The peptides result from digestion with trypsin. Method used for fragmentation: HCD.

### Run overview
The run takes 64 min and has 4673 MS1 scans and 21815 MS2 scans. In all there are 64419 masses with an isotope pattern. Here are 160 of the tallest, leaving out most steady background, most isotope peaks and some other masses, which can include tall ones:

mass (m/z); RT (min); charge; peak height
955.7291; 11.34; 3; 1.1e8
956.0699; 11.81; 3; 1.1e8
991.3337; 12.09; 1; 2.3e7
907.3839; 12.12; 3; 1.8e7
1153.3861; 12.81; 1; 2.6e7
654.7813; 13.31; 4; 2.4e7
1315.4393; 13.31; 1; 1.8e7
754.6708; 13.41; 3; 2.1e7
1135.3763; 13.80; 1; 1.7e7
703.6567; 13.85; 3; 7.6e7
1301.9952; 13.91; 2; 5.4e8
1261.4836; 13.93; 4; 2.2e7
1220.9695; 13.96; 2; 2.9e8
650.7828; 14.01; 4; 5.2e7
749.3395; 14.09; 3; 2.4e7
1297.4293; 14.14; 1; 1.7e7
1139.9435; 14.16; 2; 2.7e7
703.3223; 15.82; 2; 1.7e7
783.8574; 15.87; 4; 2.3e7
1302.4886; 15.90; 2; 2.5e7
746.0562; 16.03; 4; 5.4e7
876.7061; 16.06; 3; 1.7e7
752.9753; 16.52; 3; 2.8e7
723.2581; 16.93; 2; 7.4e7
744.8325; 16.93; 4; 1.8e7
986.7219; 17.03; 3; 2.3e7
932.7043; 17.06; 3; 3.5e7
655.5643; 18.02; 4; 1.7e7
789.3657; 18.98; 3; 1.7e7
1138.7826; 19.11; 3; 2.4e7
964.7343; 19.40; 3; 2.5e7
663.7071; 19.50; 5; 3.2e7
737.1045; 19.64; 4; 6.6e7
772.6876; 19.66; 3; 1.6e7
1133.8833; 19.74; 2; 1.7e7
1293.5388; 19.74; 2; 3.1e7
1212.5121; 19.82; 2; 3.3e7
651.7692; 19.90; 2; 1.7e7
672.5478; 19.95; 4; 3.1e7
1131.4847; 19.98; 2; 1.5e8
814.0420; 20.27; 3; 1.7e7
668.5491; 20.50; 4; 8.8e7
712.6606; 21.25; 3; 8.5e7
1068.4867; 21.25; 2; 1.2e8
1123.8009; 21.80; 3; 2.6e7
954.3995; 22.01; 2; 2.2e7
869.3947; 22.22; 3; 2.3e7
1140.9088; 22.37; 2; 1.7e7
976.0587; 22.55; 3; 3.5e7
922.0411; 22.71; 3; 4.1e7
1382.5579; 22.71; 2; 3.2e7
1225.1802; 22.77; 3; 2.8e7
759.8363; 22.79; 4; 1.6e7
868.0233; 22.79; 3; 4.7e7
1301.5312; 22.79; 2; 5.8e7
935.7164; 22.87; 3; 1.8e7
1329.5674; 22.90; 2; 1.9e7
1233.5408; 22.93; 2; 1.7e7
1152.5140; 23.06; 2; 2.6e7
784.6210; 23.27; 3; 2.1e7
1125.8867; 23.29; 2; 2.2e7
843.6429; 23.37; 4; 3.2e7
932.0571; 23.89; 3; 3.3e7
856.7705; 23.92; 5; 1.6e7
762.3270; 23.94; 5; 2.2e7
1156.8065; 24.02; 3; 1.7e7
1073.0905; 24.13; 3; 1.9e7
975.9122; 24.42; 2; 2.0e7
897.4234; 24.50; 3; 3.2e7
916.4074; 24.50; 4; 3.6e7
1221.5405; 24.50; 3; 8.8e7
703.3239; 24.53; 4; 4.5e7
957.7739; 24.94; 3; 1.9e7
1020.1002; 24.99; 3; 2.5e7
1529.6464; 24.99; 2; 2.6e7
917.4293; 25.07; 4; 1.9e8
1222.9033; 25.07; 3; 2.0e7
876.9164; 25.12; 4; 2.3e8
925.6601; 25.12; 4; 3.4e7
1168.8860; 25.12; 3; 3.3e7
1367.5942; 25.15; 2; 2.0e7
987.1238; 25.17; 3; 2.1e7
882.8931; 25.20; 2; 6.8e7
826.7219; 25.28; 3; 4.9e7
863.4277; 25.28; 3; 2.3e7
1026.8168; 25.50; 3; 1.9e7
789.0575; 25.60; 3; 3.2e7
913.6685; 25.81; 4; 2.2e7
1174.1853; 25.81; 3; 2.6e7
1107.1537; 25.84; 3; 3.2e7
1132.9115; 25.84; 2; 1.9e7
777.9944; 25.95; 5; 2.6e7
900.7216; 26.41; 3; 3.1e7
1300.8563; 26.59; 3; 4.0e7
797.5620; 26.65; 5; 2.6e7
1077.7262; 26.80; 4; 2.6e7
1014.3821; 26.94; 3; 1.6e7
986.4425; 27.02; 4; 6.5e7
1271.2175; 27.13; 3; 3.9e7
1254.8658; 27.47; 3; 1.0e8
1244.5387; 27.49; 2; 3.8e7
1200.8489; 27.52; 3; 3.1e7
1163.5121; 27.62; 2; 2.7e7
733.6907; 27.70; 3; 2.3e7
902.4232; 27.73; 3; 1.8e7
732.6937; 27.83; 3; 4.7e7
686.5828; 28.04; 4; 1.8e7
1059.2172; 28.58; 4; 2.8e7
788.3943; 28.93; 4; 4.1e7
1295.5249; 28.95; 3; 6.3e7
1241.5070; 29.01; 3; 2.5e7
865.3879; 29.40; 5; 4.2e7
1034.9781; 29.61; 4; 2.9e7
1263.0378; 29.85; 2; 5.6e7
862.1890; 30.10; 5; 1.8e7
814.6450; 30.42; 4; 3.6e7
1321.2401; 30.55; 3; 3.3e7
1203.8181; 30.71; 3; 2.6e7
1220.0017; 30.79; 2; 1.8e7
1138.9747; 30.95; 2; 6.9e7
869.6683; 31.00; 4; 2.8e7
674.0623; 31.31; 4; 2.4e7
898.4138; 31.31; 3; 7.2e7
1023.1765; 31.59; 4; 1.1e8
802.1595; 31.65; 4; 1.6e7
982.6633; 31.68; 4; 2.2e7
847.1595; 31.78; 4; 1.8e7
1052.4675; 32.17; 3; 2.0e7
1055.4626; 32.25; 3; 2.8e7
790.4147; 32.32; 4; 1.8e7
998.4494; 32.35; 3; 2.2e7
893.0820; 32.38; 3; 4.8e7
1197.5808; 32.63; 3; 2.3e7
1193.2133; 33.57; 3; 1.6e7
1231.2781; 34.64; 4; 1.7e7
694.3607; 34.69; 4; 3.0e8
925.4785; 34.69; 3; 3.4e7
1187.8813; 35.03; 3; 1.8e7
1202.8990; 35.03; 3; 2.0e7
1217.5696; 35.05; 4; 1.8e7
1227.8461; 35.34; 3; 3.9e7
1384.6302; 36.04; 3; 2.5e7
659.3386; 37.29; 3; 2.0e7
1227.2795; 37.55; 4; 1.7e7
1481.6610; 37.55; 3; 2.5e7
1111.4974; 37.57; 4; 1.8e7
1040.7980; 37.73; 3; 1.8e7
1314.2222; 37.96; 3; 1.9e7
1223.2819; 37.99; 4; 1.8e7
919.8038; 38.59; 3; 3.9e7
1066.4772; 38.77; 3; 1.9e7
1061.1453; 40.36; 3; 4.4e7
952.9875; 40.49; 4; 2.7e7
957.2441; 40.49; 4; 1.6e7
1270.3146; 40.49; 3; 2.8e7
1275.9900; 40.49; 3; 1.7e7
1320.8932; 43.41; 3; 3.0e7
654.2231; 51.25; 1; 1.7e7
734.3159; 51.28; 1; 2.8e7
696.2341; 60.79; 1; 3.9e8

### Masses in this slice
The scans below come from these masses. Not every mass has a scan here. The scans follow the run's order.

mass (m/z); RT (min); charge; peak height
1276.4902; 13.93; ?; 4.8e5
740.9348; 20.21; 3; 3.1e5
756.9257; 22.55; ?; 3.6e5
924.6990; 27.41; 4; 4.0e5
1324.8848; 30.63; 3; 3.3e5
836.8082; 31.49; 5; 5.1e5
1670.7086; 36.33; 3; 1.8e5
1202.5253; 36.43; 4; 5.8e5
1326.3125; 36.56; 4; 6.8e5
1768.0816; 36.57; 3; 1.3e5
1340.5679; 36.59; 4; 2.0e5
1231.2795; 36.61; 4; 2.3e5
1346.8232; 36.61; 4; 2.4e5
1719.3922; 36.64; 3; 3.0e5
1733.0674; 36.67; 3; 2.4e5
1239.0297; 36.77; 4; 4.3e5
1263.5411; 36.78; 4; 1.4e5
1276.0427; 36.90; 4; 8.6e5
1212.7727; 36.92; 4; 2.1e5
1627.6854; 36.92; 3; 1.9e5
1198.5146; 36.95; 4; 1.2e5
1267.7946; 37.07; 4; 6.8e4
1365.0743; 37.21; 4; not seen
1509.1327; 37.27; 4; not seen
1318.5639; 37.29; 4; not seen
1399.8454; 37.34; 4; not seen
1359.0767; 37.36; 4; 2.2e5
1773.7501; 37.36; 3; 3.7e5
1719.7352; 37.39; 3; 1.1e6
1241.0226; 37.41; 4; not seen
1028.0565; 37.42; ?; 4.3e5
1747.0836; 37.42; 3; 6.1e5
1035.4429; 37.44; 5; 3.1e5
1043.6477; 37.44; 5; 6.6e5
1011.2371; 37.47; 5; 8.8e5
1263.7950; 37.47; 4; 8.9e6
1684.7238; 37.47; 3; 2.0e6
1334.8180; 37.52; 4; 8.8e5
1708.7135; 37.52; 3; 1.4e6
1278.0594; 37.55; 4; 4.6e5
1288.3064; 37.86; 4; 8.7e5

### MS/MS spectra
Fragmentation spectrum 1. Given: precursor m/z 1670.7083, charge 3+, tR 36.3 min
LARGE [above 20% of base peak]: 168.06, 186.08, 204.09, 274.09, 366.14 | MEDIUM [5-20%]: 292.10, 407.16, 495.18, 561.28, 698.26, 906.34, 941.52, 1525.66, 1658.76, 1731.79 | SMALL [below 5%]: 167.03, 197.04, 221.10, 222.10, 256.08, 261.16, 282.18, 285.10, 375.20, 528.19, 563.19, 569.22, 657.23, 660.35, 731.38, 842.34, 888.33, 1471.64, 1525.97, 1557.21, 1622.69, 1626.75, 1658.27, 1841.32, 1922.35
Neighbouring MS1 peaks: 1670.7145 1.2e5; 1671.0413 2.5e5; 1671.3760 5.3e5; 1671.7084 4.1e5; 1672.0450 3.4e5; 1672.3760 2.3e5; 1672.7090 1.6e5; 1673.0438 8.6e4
Leading candidate: unidentified

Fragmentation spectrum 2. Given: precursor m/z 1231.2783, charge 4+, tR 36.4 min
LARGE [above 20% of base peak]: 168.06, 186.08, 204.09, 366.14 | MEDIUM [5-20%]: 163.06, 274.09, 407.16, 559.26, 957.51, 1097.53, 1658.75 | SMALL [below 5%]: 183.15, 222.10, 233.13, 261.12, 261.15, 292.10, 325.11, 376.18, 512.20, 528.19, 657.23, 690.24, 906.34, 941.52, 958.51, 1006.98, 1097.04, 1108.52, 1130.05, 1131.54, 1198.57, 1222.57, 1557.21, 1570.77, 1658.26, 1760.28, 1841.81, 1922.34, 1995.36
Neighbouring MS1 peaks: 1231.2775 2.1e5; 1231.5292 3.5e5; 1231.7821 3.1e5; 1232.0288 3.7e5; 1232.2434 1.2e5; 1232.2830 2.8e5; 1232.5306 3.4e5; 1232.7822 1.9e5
Leading candidate: no confident match

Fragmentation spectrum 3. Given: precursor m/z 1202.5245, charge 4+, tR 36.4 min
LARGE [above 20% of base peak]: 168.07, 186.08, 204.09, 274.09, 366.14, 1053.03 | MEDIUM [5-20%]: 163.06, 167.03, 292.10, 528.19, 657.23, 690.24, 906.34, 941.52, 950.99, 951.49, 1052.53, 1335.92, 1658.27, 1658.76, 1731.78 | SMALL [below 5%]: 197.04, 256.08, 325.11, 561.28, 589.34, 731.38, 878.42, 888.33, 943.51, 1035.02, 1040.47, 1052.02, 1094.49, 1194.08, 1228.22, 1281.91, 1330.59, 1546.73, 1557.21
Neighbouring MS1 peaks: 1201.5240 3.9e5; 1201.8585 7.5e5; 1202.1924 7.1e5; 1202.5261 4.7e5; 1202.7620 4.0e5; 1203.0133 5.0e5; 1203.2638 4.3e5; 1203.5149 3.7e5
Leading candidate: unknown

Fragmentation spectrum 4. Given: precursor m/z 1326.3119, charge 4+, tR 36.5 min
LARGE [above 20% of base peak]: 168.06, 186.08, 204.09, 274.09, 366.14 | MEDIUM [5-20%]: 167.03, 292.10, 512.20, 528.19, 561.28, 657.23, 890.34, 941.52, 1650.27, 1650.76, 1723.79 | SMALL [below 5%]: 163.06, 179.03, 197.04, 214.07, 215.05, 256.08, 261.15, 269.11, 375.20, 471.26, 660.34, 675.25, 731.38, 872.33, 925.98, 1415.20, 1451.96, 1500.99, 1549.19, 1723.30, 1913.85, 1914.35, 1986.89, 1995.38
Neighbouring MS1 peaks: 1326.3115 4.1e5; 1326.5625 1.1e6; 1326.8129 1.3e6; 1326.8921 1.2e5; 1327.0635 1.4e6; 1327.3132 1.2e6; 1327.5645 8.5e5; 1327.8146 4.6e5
Leading candidate: MHYDQSQPPYYNVTAM(ox)NVPIAVWNGGK with an N-glycan of about 2206 Da, composition not settled (prob. 0.90)
Assigned peaks: 261.15 y3 | 375.20 y4 | 561.28 y5 | 660.34 y6 | 731.38 y7 | 941.52 y9 | 471.26 y9^2 | 269.11 b2 | 675.25 b5 | 890.34 b7 | 872.33 b7-H2O | 168.06 HexNAc-2H2O oxonium | 186.08 HexNAc-H2O oxonium | 204.09 HexNAc oxonium | 274.09 NeuAc-H2O oxonium | 292.10 NeuAc oxonium | 366.14 HexHexNAc oxonium | 512.20 HexHexNAcFuc oxonium | 528.19 Hex2HexNAc oxonium | 657.23 HexHexNAcNeuAc oxonium | 1650.27 Y1^2 | 1913.85 Y4^2 | 1650.76 Y1^2 isotope | 1914.35 Y4^2 isotope

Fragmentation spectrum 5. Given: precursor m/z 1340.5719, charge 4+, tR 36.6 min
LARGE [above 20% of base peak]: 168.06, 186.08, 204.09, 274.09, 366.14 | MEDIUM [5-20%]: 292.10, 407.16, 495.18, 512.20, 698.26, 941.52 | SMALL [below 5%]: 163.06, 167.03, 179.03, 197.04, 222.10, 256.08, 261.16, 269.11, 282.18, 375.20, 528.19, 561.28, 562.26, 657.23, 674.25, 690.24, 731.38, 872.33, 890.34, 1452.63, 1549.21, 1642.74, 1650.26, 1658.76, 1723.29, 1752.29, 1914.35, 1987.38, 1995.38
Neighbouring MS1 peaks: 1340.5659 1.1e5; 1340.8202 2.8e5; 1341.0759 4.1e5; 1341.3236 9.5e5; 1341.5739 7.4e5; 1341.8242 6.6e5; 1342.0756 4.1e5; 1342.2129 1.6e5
Leading candidate: MHYDQSQPPYYN(HexNAc5Hex5Fuc1NeuAc1)VTAM(ox)NVPIAVWNGGK (prob. 0.90)
Assigned peaks: 261.16 y3 | 375.20 y4 | 561.28 y5 | 731.38 y7 | 941.52 y9 | 269.11 b2 | 890.34 b7 | 872.33 b7-H2O | 168.06 HexNAc-2H2O oxonium | 186.08 HexNAc-H2O oxonium | 204.09 HexNAc oxonium | 274.09 NeuAc-H2O oxonium | 292.10 NeuAc oxonium | 366.14 HexHexNAc oxonium | 512.20 HexHexNAcFuc oxonium | 528.19 Hex2HexNAc oxonium | 657.23 HexHexNAcNeuAc oxonium | 1650.26 Y1^2 | 1723.29 Y1+Fuc^2 | 282.18 int. PIA

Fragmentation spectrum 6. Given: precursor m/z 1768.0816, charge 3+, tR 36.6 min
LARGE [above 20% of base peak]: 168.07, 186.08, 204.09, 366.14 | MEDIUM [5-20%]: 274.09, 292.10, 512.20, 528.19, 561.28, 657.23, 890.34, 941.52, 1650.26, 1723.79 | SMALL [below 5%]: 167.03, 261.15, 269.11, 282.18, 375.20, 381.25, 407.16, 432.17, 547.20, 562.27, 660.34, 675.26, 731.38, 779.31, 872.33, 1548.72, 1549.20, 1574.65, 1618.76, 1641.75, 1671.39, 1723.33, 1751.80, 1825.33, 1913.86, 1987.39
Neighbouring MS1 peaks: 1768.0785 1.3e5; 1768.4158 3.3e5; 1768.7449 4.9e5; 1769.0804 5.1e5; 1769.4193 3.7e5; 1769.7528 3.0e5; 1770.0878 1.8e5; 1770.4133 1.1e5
Leading candidate: MHYDQSQPPYYNVTAM(ox)NVPIAVWNGGK, glycosylated (about 2206 Da of glycan, composition uncertain) (prob. 0.90)
Assigned peaks: 261.15 y3 | 375.20 y4 | 561.28 y5 | 660.34 y6 | 731.38 y7 | 941.52 y9 | 269.11 b2 | 432.17 b3 | 547.20 b4 | 675.26 b5 | 890.34 b7 | 872.33 b7-H2O | 168.07 HexNAc-2H2O oxonium | 186.08 HexNAc-H2O oxonium | 204.09 HexNAc oxonium | 274.09 NeuAc-H2O oxonium | 292.10 NeuAc oxonium | 366.14 HexHexNAc oxonium | 512.20 HexHexNAcFuc oxonium | 528.19 Hex2HexNAc oxonium | 657.23 HexHexNAcNeuAc oxonium | 1548.72 Y0^2 | 1650.26 Y1^2 | 1751.80 Y2^2 | 1913.86 Y4^2 | 282.18 int. PIA | 381.25 int. VPIA

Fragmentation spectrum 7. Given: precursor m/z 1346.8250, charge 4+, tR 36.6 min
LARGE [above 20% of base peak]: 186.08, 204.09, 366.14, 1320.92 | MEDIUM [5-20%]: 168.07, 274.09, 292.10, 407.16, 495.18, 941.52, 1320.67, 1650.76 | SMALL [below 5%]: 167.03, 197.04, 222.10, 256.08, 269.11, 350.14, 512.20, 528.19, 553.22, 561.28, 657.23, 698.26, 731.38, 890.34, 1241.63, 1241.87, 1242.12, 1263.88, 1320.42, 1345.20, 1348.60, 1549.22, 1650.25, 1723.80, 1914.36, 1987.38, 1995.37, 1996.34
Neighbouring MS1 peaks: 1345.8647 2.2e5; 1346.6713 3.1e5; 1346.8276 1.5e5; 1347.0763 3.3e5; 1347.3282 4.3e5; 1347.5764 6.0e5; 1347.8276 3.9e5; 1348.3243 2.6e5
Leading candidate: no peptide assigned

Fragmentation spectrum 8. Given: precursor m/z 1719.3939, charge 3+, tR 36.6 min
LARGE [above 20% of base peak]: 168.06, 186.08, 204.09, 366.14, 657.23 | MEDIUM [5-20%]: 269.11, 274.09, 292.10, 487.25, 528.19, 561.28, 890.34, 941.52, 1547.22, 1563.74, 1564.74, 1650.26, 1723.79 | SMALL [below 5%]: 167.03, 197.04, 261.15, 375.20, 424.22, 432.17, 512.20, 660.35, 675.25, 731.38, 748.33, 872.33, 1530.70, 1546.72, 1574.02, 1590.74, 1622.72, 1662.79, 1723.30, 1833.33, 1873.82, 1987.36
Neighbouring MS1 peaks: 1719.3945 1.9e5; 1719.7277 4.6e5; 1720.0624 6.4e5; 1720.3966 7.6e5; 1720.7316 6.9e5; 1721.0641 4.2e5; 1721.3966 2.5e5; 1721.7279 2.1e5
Leading candidate: no confident match

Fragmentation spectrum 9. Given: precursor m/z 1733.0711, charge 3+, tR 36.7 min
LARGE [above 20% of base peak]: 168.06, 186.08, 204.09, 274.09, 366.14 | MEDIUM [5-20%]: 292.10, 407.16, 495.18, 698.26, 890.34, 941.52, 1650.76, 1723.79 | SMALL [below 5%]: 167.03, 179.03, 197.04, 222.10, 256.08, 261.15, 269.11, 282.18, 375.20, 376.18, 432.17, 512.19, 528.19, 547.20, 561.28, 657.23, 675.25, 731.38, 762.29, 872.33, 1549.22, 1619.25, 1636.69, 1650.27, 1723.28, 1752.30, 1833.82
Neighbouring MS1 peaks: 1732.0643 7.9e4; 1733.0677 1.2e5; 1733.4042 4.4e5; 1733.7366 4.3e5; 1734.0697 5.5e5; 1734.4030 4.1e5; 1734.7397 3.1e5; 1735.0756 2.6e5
Leading candidate: MHYDQSQPPYYN(HexNAc5Hex4Fuc1NeuAc1)VTAM(ox)NVPIAVWNGGK (prob. 0.90)
Assigned peaks: 261.15 y3 | 375.20 y4 | 561.28 y5 | 731.38 y7 | 941.52 y9 | 269.11 b2 | 432.17 b3 | 547.20 b4 | 675.25 b5 | 762.29 b6 | 890.34 b7 | 872.33 b7-H2O | 168.06 HexNAc-2H2O oxonium | 186.08 HexNAc-H2O oxonium | 204.09 HexNAc oxonium | 274.09 NeuAc-H2O oxonium | 292.10 NeuAc oxonium | 366.14 HexHexNAc oxonium | 512.19 HexHexNAcFuc oxonium | 528.19 Hex2HexNAc oxonium | 657.23 HexHexNAcNeuAc oxonium | 1650.27 Y1^2 | 1723.28 Y1+Fuc^2 | 282.18 int. PIA | 1650.76 Y1^2 isotope | 1723.79 Y1+Fuc^2 isotope

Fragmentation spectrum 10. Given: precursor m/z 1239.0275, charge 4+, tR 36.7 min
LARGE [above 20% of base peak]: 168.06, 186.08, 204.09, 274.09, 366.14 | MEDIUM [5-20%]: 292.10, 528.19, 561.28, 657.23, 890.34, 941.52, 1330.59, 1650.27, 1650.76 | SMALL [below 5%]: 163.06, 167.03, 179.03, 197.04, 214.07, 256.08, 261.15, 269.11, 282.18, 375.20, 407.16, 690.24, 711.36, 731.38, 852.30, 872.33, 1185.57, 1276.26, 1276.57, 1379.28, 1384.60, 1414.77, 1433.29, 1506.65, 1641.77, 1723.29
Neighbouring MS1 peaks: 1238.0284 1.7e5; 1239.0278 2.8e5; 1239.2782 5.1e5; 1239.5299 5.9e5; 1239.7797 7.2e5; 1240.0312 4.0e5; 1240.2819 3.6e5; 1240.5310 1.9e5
Leading candidate: MHYDQSQPPYYN(HexNAc3Hex5Fuc1NeuAc1)VTAM(ox)NVPIAVWNGGK (prob. 0.90)
Assigned peaks: 261.15 y3 | 375.20 y4 | 561.28 y5 | 731.38 y7 | 941.52 y9 | 269.11 b2 | 890.34 b7 | 872.33 b7-H2O | 168.06 HexNAc-2H2O oxonium | 186.08 HexNAc-H2O oxonium | 204.09 HexNAc oxonium | 274.09 NeuAc-H2O oxonium | 292.10 NeuAc oxonium | 366.14 HexHexNAc oxonium | 528.19 Hex2HexNAc oxonium | 657.23 HexHexNAcNeuAc oxonium | 1650.27 Y1^2 | 1723.29 Y1+Fuc^2 | 282.18 int. PIA

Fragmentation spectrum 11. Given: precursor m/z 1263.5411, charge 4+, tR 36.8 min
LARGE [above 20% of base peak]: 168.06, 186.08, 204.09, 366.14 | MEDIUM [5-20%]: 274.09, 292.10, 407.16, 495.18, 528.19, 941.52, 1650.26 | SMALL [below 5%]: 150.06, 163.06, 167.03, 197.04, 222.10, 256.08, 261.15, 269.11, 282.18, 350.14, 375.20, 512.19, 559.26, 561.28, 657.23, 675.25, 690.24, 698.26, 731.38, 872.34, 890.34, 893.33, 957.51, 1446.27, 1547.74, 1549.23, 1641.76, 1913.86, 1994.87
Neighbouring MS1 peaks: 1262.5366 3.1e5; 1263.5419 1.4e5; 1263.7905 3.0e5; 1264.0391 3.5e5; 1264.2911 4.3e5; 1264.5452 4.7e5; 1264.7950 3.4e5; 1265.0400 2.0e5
Leading candidate: MHYDQSQPPYYNVTAM(ox)NVPIAVWNGGK carrying about 1955 Da of N-glycan of unsettled composition (prob. 0.90)
Assigned peaks: 261.15 y3 | 375.20 y4 | 561.28 y5 | 731.38 y7 | 941.52 y9 | 269.11 b2 | 675.25 b5 | 890.34 b7 | 872.34 b7-H2O | 168.06 HexNAc-2H2O oxonium | 186.08 HexNAc-H2O oxonium | 204.09 HexNAc oxonium | 274.09 NeuAc-H2O oxonium | 292.10 NeuAc oxonium | 366.14 HexHexNAc oxonium | 528.19 Hex2HexNAc oxonium | 657.23 HexHexNAcNeuAc oxonium | 1650.26 Y1^2 | 1913.86 Y4^2 | 1994.87 Y5^2 | 282.18 int. PIA

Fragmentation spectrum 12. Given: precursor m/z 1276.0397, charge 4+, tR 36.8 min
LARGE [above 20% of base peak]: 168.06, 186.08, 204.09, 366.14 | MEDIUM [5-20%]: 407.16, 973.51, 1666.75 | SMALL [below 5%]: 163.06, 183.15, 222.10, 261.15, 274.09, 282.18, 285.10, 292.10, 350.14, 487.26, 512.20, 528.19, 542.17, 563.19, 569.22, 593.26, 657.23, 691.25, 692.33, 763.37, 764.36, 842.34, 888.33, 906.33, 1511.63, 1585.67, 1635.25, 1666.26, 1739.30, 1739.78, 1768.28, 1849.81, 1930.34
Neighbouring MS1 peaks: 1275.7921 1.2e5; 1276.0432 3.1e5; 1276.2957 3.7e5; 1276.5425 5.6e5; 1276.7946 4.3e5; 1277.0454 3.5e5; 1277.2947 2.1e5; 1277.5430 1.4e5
Leading candidate: no peptide assigned

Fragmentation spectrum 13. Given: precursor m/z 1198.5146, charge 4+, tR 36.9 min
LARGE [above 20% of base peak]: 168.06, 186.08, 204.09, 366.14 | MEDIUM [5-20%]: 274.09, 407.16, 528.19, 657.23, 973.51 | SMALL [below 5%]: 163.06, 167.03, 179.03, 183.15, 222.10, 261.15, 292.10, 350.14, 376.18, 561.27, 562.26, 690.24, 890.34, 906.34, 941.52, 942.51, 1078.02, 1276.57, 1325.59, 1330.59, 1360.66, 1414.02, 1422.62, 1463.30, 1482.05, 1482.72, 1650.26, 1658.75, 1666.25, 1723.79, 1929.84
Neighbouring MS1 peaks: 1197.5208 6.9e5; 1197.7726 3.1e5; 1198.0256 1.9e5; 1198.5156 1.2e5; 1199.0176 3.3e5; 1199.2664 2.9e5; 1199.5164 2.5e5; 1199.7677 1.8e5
Leading candidate: no peptide assigned

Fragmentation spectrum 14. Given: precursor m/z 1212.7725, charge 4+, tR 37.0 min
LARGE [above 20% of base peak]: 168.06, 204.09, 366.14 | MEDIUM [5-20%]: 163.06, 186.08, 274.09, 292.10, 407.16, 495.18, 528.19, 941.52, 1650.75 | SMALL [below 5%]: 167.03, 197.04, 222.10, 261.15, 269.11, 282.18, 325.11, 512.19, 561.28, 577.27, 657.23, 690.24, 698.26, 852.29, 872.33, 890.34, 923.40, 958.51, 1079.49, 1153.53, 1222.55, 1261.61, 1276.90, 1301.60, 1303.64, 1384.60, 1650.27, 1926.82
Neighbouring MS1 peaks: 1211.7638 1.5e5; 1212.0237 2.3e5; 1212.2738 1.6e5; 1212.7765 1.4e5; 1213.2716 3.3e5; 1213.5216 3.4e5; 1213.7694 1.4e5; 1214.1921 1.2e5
Leading candidate: unassigned

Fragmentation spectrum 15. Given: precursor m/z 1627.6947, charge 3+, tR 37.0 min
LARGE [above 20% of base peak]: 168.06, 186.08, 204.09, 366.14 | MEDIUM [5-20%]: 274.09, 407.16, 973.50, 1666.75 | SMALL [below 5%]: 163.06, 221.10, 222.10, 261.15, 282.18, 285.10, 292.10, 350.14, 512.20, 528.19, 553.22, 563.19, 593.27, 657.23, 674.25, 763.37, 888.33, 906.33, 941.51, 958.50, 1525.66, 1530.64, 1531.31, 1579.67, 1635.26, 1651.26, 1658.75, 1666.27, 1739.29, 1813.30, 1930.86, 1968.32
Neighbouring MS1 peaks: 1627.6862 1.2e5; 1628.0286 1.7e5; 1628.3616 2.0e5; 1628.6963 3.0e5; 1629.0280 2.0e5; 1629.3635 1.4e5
Leading candidate: unassigned

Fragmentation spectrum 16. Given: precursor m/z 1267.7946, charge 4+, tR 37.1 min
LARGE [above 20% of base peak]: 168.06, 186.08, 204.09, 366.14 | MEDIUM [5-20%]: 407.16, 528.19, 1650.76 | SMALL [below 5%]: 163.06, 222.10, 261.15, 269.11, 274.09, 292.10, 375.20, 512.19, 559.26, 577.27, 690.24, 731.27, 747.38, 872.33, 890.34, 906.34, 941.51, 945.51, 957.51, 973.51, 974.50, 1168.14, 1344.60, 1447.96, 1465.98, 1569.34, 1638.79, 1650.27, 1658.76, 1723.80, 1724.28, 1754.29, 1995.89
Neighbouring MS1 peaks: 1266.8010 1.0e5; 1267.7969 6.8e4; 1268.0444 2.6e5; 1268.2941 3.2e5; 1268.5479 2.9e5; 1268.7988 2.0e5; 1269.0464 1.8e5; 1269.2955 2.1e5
Leading candidate: none found

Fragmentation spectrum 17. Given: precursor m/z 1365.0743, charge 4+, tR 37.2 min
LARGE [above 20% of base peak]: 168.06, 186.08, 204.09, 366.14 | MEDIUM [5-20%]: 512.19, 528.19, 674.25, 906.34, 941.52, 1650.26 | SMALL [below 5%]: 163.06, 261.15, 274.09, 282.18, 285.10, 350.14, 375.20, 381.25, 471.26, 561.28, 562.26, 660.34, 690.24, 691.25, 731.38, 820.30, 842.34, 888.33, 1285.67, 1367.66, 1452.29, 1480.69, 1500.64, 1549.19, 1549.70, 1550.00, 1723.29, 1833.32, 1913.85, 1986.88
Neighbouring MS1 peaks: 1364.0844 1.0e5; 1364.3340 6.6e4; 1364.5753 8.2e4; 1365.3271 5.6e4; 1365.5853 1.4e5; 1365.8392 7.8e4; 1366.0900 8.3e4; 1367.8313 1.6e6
Leading candidate: M(ox)HYDQSQPPYYNVTAMNVPIAVWNGGK carrying about 2361 Da of N-glycan of unsettled composition (prob. 0.90)
Assigned peaks: 261.15 y3 | 375.20 y4 | 561.28 y5 | 660.34 y6 | 731.38 y7 | 941.52 y9 | 471.26 y9^2 | 1285.67 y12 | 285.10 b2 | 691.25 b5 | 906.34 b7 | 842.34 b7-CH4SO | 888.33 b7-H2O | 168.06 HexNAc-2H2O oxonium | 186.08 HexNAc-H2O oxonium | 204.09 HexNAc oxonium | 274.09 NeuAc-H2O oxonium | 366.14 HexHexNAc oxonium | 528.19 Hex2HexNAc oxonium | 1650.26 Y1^2 | 1913.85 Y4^2 | 282.18 int. PIA | 381.25 int. VPIA

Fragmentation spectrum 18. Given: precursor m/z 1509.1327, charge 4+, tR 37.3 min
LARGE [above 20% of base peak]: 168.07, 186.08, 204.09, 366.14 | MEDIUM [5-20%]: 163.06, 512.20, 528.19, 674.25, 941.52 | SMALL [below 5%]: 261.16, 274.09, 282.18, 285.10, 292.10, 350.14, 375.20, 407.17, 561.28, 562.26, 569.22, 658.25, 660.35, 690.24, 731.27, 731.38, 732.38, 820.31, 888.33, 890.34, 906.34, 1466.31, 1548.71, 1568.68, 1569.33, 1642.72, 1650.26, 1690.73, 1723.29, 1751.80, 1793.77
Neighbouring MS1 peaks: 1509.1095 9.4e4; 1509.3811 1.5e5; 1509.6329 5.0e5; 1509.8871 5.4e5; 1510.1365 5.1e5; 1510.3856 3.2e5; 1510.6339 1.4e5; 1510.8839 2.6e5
Leading candidate: M(ox)HYDQSQPPYYNVTAMNVPIAVWNGGK carrying about 2936 Da of N-glycan of unsettled composition, taking the precursor as the M+1 isotope peak (prob. 0.90)
Assigned peaks: 261.16 y3 | 375.20 y4 | 561.28 y5 | 660.35 y6 | 731.38 y7 | 941.52 y9 | 285.10 b2 | 906.34 b7 | 888.33 b7-H2O | 1793.77 b15-H2O | 168.07 HexNAc-2H2O oxonium | 186.08 HexNAc-H2O oxonium | 204.09 HexNAc oxonium | 274.09 NeuAc-H2O oxonium | 292.10 NeuAc oxonium | 366.14 HexHexNAc oxonium | 512.20 HexHexNAcFuc oxonium | 528.19 Hex2HexNAc oxonium | 1548.71 Y0^2 | 1650.26 Y1^2 | 1723.29 Y1+Fuc^2 | 1751.80 Y2^2 | 282.18 int. PIA

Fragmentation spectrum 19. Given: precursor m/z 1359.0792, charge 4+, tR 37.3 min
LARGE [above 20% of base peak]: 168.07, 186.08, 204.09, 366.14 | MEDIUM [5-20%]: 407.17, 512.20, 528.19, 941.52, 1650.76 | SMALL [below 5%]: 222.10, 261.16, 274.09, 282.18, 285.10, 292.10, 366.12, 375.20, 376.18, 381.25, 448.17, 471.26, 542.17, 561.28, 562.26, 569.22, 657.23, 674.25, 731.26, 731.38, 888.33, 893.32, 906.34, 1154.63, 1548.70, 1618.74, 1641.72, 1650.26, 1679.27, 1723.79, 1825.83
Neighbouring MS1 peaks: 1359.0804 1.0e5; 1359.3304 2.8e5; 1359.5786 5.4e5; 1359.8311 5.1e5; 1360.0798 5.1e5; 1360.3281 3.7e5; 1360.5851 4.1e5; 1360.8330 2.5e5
Leading candidate: no reliable match

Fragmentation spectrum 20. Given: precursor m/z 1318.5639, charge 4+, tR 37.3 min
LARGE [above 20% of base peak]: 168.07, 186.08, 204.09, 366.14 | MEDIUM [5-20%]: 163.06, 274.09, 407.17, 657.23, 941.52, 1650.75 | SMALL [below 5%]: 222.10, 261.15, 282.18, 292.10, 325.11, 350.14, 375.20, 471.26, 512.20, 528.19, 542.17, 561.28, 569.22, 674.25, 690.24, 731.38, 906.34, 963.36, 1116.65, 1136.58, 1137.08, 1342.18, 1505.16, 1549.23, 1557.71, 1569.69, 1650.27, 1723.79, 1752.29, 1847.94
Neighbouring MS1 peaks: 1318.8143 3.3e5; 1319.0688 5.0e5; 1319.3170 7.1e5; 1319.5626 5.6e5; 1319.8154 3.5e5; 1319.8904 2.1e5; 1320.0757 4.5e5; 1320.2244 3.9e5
Leading candidate: not identified

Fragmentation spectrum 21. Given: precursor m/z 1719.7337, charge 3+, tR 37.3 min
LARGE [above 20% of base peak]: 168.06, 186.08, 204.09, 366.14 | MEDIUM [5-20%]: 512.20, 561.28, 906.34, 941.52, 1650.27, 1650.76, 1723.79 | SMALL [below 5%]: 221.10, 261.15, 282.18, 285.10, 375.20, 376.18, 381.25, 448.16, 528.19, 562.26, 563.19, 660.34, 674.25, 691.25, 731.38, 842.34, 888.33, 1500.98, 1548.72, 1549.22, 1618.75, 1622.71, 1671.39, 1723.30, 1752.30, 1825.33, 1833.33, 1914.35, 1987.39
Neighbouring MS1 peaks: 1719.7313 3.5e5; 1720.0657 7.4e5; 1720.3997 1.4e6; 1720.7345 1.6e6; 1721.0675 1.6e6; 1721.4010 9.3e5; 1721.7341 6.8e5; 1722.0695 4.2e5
Leading candidate: none found

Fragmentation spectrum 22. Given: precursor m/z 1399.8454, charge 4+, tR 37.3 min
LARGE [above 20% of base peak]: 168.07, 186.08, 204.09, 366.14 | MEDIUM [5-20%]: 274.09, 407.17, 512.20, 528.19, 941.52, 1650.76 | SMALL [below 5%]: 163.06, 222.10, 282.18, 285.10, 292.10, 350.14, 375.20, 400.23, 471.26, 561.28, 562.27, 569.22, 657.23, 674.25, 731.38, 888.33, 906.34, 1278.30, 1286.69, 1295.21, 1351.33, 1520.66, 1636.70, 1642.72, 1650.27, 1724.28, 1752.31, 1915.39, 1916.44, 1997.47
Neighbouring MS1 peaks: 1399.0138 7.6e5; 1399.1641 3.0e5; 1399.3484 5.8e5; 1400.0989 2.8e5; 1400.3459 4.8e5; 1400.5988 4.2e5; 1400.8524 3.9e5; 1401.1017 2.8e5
Leading candidate: no confident match

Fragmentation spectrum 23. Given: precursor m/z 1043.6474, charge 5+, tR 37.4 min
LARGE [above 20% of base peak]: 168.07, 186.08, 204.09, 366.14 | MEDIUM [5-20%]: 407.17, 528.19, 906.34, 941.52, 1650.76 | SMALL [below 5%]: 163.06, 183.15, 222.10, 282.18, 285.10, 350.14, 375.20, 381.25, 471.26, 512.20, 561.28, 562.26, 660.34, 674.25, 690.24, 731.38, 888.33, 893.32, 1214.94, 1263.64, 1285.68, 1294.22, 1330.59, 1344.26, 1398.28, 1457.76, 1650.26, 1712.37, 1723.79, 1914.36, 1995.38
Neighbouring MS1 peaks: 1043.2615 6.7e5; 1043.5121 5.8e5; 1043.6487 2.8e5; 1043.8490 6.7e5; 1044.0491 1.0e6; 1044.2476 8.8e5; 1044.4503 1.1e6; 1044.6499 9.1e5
Leading candidate: not identified

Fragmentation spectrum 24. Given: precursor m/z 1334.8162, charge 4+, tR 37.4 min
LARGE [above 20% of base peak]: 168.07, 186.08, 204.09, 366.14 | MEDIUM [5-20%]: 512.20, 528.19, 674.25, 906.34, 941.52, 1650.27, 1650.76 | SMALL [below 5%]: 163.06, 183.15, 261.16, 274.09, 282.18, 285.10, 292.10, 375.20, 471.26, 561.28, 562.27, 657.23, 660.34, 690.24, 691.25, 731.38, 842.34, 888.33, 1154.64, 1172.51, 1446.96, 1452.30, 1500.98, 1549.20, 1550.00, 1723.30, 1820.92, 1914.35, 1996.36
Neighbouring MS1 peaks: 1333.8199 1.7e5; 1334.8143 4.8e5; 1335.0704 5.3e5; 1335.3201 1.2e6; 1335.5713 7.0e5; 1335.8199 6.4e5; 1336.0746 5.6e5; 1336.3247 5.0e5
Leading candidate: not identified

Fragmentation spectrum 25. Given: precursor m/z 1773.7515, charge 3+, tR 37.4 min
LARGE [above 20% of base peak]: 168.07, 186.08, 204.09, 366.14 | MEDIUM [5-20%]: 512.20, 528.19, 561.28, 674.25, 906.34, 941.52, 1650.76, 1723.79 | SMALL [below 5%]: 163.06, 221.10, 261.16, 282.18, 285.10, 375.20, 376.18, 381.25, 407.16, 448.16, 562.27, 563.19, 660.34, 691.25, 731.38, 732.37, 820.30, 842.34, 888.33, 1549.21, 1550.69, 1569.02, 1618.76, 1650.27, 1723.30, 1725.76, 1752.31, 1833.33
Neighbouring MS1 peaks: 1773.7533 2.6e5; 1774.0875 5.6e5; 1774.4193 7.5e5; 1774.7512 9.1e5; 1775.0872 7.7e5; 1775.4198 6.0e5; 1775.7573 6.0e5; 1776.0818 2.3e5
Leading candidate: M(ox)HYDQSQPPYYNVTAMNVPIAVWNGGK, glycosylated (about 2223 Da of glycan, composition uncertain) (prob. 0.90)
Assigned peaks: 261.16 y3 | 375.20 y4 | 561.28 y5 | 660.34 y6 | 731.38 y7 | 941.52 y9 | 285.10 b2 | 448.16 b3 | 563.19 b4 | 691.25 b5 | 906.34 b7 | 221.10 b2-CH4SO | 842.34 b7-CH4SO | 888.33 b7-H2O | 168.07 HexNAc-2H2O oxonium | 186.08 HexNAc-H2O oxonium | 204.09 HexNAc oxonium | 366.14 HexHexNAc oxonium | 512.20 HexHexNAcFuc oxonium | 528.19 Hex2HexNAc oxonium | 1650.27 Y1^2 | 1723.30 Y1+Fuc^2 | 282.18 int. PIA | 381.25 int. VPIA | 1650.76 Y1^2 isotope | 1723.79 Y1+Fuc^2 isotope

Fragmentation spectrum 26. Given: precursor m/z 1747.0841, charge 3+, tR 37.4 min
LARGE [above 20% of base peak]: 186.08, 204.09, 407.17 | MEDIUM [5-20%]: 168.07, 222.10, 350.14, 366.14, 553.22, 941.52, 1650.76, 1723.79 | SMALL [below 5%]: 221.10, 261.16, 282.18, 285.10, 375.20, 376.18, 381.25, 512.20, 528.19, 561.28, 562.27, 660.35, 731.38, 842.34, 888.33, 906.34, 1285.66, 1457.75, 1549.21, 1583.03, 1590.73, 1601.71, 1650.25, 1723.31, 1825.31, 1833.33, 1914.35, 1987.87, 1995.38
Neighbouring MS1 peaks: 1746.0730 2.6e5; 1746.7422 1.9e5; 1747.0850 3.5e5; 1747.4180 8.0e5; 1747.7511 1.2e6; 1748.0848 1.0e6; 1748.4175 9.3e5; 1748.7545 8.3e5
Leading candidate: not identified

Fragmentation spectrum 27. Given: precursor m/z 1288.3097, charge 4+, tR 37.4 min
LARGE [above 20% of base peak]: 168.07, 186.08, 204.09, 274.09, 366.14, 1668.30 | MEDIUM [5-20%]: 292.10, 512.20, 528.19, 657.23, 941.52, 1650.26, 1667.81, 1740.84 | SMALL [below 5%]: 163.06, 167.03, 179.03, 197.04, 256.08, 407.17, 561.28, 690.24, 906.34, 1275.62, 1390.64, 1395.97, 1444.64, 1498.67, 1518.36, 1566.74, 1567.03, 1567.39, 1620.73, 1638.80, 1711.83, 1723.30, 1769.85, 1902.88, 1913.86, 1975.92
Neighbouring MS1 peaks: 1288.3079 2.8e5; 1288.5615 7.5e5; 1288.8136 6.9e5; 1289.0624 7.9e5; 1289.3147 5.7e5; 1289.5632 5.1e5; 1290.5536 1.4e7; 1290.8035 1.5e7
Leading candidate: no reliable match

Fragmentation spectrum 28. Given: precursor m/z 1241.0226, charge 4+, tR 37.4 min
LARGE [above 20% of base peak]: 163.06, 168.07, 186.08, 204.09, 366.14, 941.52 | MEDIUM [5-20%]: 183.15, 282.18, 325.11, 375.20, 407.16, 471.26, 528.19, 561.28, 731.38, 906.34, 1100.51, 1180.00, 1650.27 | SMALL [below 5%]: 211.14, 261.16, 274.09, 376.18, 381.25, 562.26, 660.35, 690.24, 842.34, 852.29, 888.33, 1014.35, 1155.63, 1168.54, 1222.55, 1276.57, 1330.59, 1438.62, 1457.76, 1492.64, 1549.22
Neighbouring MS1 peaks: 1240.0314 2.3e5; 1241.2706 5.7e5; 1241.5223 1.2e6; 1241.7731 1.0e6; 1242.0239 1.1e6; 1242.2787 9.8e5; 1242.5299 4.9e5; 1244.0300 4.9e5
Leading candidate: no confident match

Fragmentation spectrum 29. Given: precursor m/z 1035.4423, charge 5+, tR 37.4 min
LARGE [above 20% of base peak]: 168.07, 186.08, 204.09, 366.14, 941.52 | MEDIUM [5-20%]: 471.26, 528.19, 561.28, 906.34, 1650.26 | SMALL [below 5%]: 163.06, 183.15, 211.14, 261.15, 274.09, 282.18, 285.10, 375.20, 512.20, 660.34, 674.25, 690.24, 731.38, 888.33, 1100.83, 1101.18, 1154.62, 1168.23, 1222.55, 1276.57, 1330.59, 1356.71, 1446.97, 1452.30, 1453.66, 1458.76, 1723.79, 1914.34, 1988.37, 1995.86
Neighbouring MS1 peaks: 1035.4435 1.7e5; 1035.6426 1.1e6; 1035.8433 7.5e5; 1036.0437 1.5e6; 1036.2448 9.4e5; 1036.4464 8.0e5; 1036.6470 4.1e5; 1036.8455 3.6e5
Leading candidate: unidentified

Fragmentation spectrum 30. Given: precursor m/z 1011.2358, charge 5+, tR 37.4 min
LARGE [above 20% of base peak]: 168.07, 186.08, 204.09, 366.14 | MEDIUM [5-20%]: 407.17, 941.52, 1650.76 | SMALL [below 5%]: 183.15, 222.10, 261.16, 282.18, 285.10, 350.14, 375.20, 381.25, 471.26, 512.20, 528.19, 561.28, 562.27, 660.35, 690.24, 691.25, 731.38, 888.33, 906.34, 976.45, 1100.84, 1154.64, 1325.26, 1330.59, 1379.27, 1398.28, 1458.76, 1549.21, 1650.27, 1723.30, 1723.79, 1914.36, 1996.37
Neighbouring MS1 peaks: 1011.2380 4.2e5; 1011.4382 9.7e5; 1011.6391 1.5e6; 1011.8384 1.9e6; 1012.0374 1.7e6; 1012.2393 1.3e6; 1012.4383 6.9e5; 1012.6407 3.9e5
Leading candidate: M(ox)HYDQSQPPYYNVTAMNVPIAVWNGGK plus an N-glycan near 1956 Da; its composition is open (prob. 0.90)
Assigned peaks: 261.16 y3 | 375.20 y4 | 561.28 y5 | 660.35 y6 | 731.38 y7 | 941.52 y9 | 471.26 y9^2 | 1154.64 y11 | 285.10 b2 | 691.25 b5 | 906.34 b7 | 888.33 b7-H2O | 168.07 HexNAc-2H2O oxonium | 186.08 HexNAc-H2O oxonium | 204.09 HexNAc oxonium | 366.14 HexHexNAc oxonium | 512.20 HexHexNAcFuc oxonium | 528.19 Hex2HexNAc oxonium | 1650.27 Y1^2 | 1723.30 Y1+Fuc^2 | 282.18 int. PIA | 381.25 int. VPIA | 1650.76 Y1^2 isotope | 1723.79 Y1+Fuc^2 isotope

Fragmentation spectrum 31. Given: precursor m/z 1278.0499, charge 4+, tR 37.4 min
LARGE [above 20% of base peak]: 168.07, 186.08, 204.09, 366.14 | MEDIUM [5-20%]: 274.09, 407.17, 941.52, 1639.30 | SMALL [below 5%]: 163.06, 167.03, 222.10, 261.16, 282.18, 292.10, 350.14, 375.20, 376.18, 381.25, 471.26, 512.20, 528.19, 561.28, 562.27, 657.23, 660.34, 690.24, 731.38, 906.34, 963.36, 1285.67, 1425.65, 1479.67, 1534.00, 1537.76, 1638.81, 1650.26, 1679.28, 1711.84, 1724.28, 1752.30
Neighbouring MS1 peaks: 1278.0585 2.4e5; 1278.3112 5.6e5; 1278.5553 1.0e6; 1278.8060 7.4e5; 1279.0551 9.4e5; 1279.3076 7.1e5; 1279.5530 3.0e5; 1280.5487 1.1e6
Leading candidate: no reliable match

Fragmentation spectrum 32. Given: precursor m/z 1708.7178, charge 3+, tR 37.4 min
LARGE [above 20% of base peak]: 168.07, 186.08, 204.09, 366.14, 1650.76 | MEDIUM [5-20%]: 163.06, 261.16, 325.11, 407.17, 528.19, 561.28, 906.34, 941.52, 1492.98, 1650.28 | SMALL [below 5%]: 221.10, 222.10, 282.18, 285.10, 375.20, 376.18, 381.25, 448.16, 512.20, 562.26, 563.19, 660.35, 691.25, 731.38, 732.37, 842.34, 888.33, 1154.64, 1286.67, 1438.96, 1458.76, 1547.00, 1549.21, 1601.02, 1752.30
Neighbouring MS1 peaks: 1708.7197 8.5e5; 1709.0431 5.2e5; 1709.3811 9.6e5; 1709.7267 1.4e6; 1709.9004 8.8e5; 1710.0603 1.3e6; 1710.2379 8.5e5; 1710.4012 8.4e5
Leading candidate: none found

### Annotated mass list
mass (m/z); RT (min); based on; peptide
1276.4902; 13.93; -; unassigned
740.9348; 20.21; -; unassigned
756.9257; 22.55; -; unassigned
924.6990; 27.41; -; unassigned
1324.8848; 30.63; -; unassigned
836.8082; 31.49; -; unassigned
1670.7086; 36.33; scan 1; unassigned
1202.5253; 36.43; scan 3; unassigned
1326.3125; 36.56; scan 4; MHYDQSQPPYYNVTAM(ox)NVPIAVWNGGK carrying about 2206 Da of N-glycan of unsettled composition
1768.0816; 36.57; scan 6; MHYDQSQPPYYNVTAM(ox)NVPIAVWNGGK carrying about 2206 Da of N-glycan of unsettled composition
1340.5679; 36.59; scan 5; MHYDQSQPPYYN(HexNAc5Hex5Fuc1NeuAc1)VTAM(ox)NVPIAVWNGGK
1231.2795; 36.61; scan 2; unassigned
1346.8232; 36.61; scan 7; unassigned
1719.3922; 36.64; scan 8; unassigned
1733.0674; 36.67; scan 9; MHYDQSQPPYYN(HexNAc5Hex4Fuc1NeuAc1)VTAM(ox)NVPIAVWNGGK
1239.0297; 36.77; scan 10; MHYDQSQPPYYN(HexNAc3Hex5Fuc1NeuAc1)VTAM(ox)NVPIAVWNGGK
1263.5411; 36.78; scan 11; MHYDQSQPPYYNVTAM(ox)NVPIAVWNGGK plus an N-glycan near 1955 Da; its composition is open
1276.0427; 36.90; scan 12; unassigned
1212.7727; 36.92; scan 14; unassigned
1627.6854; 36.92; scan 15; unassigned
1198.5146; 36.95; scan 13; unassigned
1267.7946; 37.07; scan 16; unassigned
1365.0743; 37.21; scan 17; M(ox)HYDQSQPPYYNVTAMNVPIAVWNGGK carrying about 2361 Da of N-glycan of unsettled composition
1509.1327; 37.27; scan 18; M(ox)HYDQSQPPYYNVTAMNVPIAVWNGGK carrying about 2936 Da of N-glycan of unsettled composition, taking the precursor as the M+1 isotope peak
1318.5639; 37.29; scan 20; unassigned
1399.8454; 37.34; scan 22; unassigned
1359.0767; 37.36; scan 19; unassigned
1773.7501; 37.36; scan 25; M(ox)HYDQSQPPYYNVTAMNVPIAVWNGGK plus an N-glycan near 2223 Da; its composition is open
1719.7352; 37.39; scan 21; unassigned
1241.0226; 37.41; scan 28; unassigned
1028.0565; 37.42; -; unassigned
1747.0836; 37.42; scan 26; unassigned
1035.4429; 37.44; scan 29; unassigned
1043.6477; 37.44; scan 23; unassigned
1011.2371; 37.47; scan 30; M(ox)HYDQSQPPYYNVTAMNVPIAVWNGGK carrying about 1956 Da of N-glycan of unsettled composition
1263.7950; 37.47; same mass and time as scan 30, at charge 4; M(ox)HYDQSQPPYYNVTAMNVPIAVWNGGK, glycosylated (about 1956 Da of glycan, composition uncertain)
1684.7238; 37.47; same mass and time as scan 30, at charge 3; M(ox)HYDQSQPPYYNVTAMNVPIAVWNGGK carrying about 1956 Da of N-glycan of unsettled composition
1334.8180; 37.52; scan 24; unassigned
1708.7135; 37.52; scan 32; unassigned
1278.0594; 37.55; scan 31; unassigned
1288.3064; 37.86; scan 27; unassigned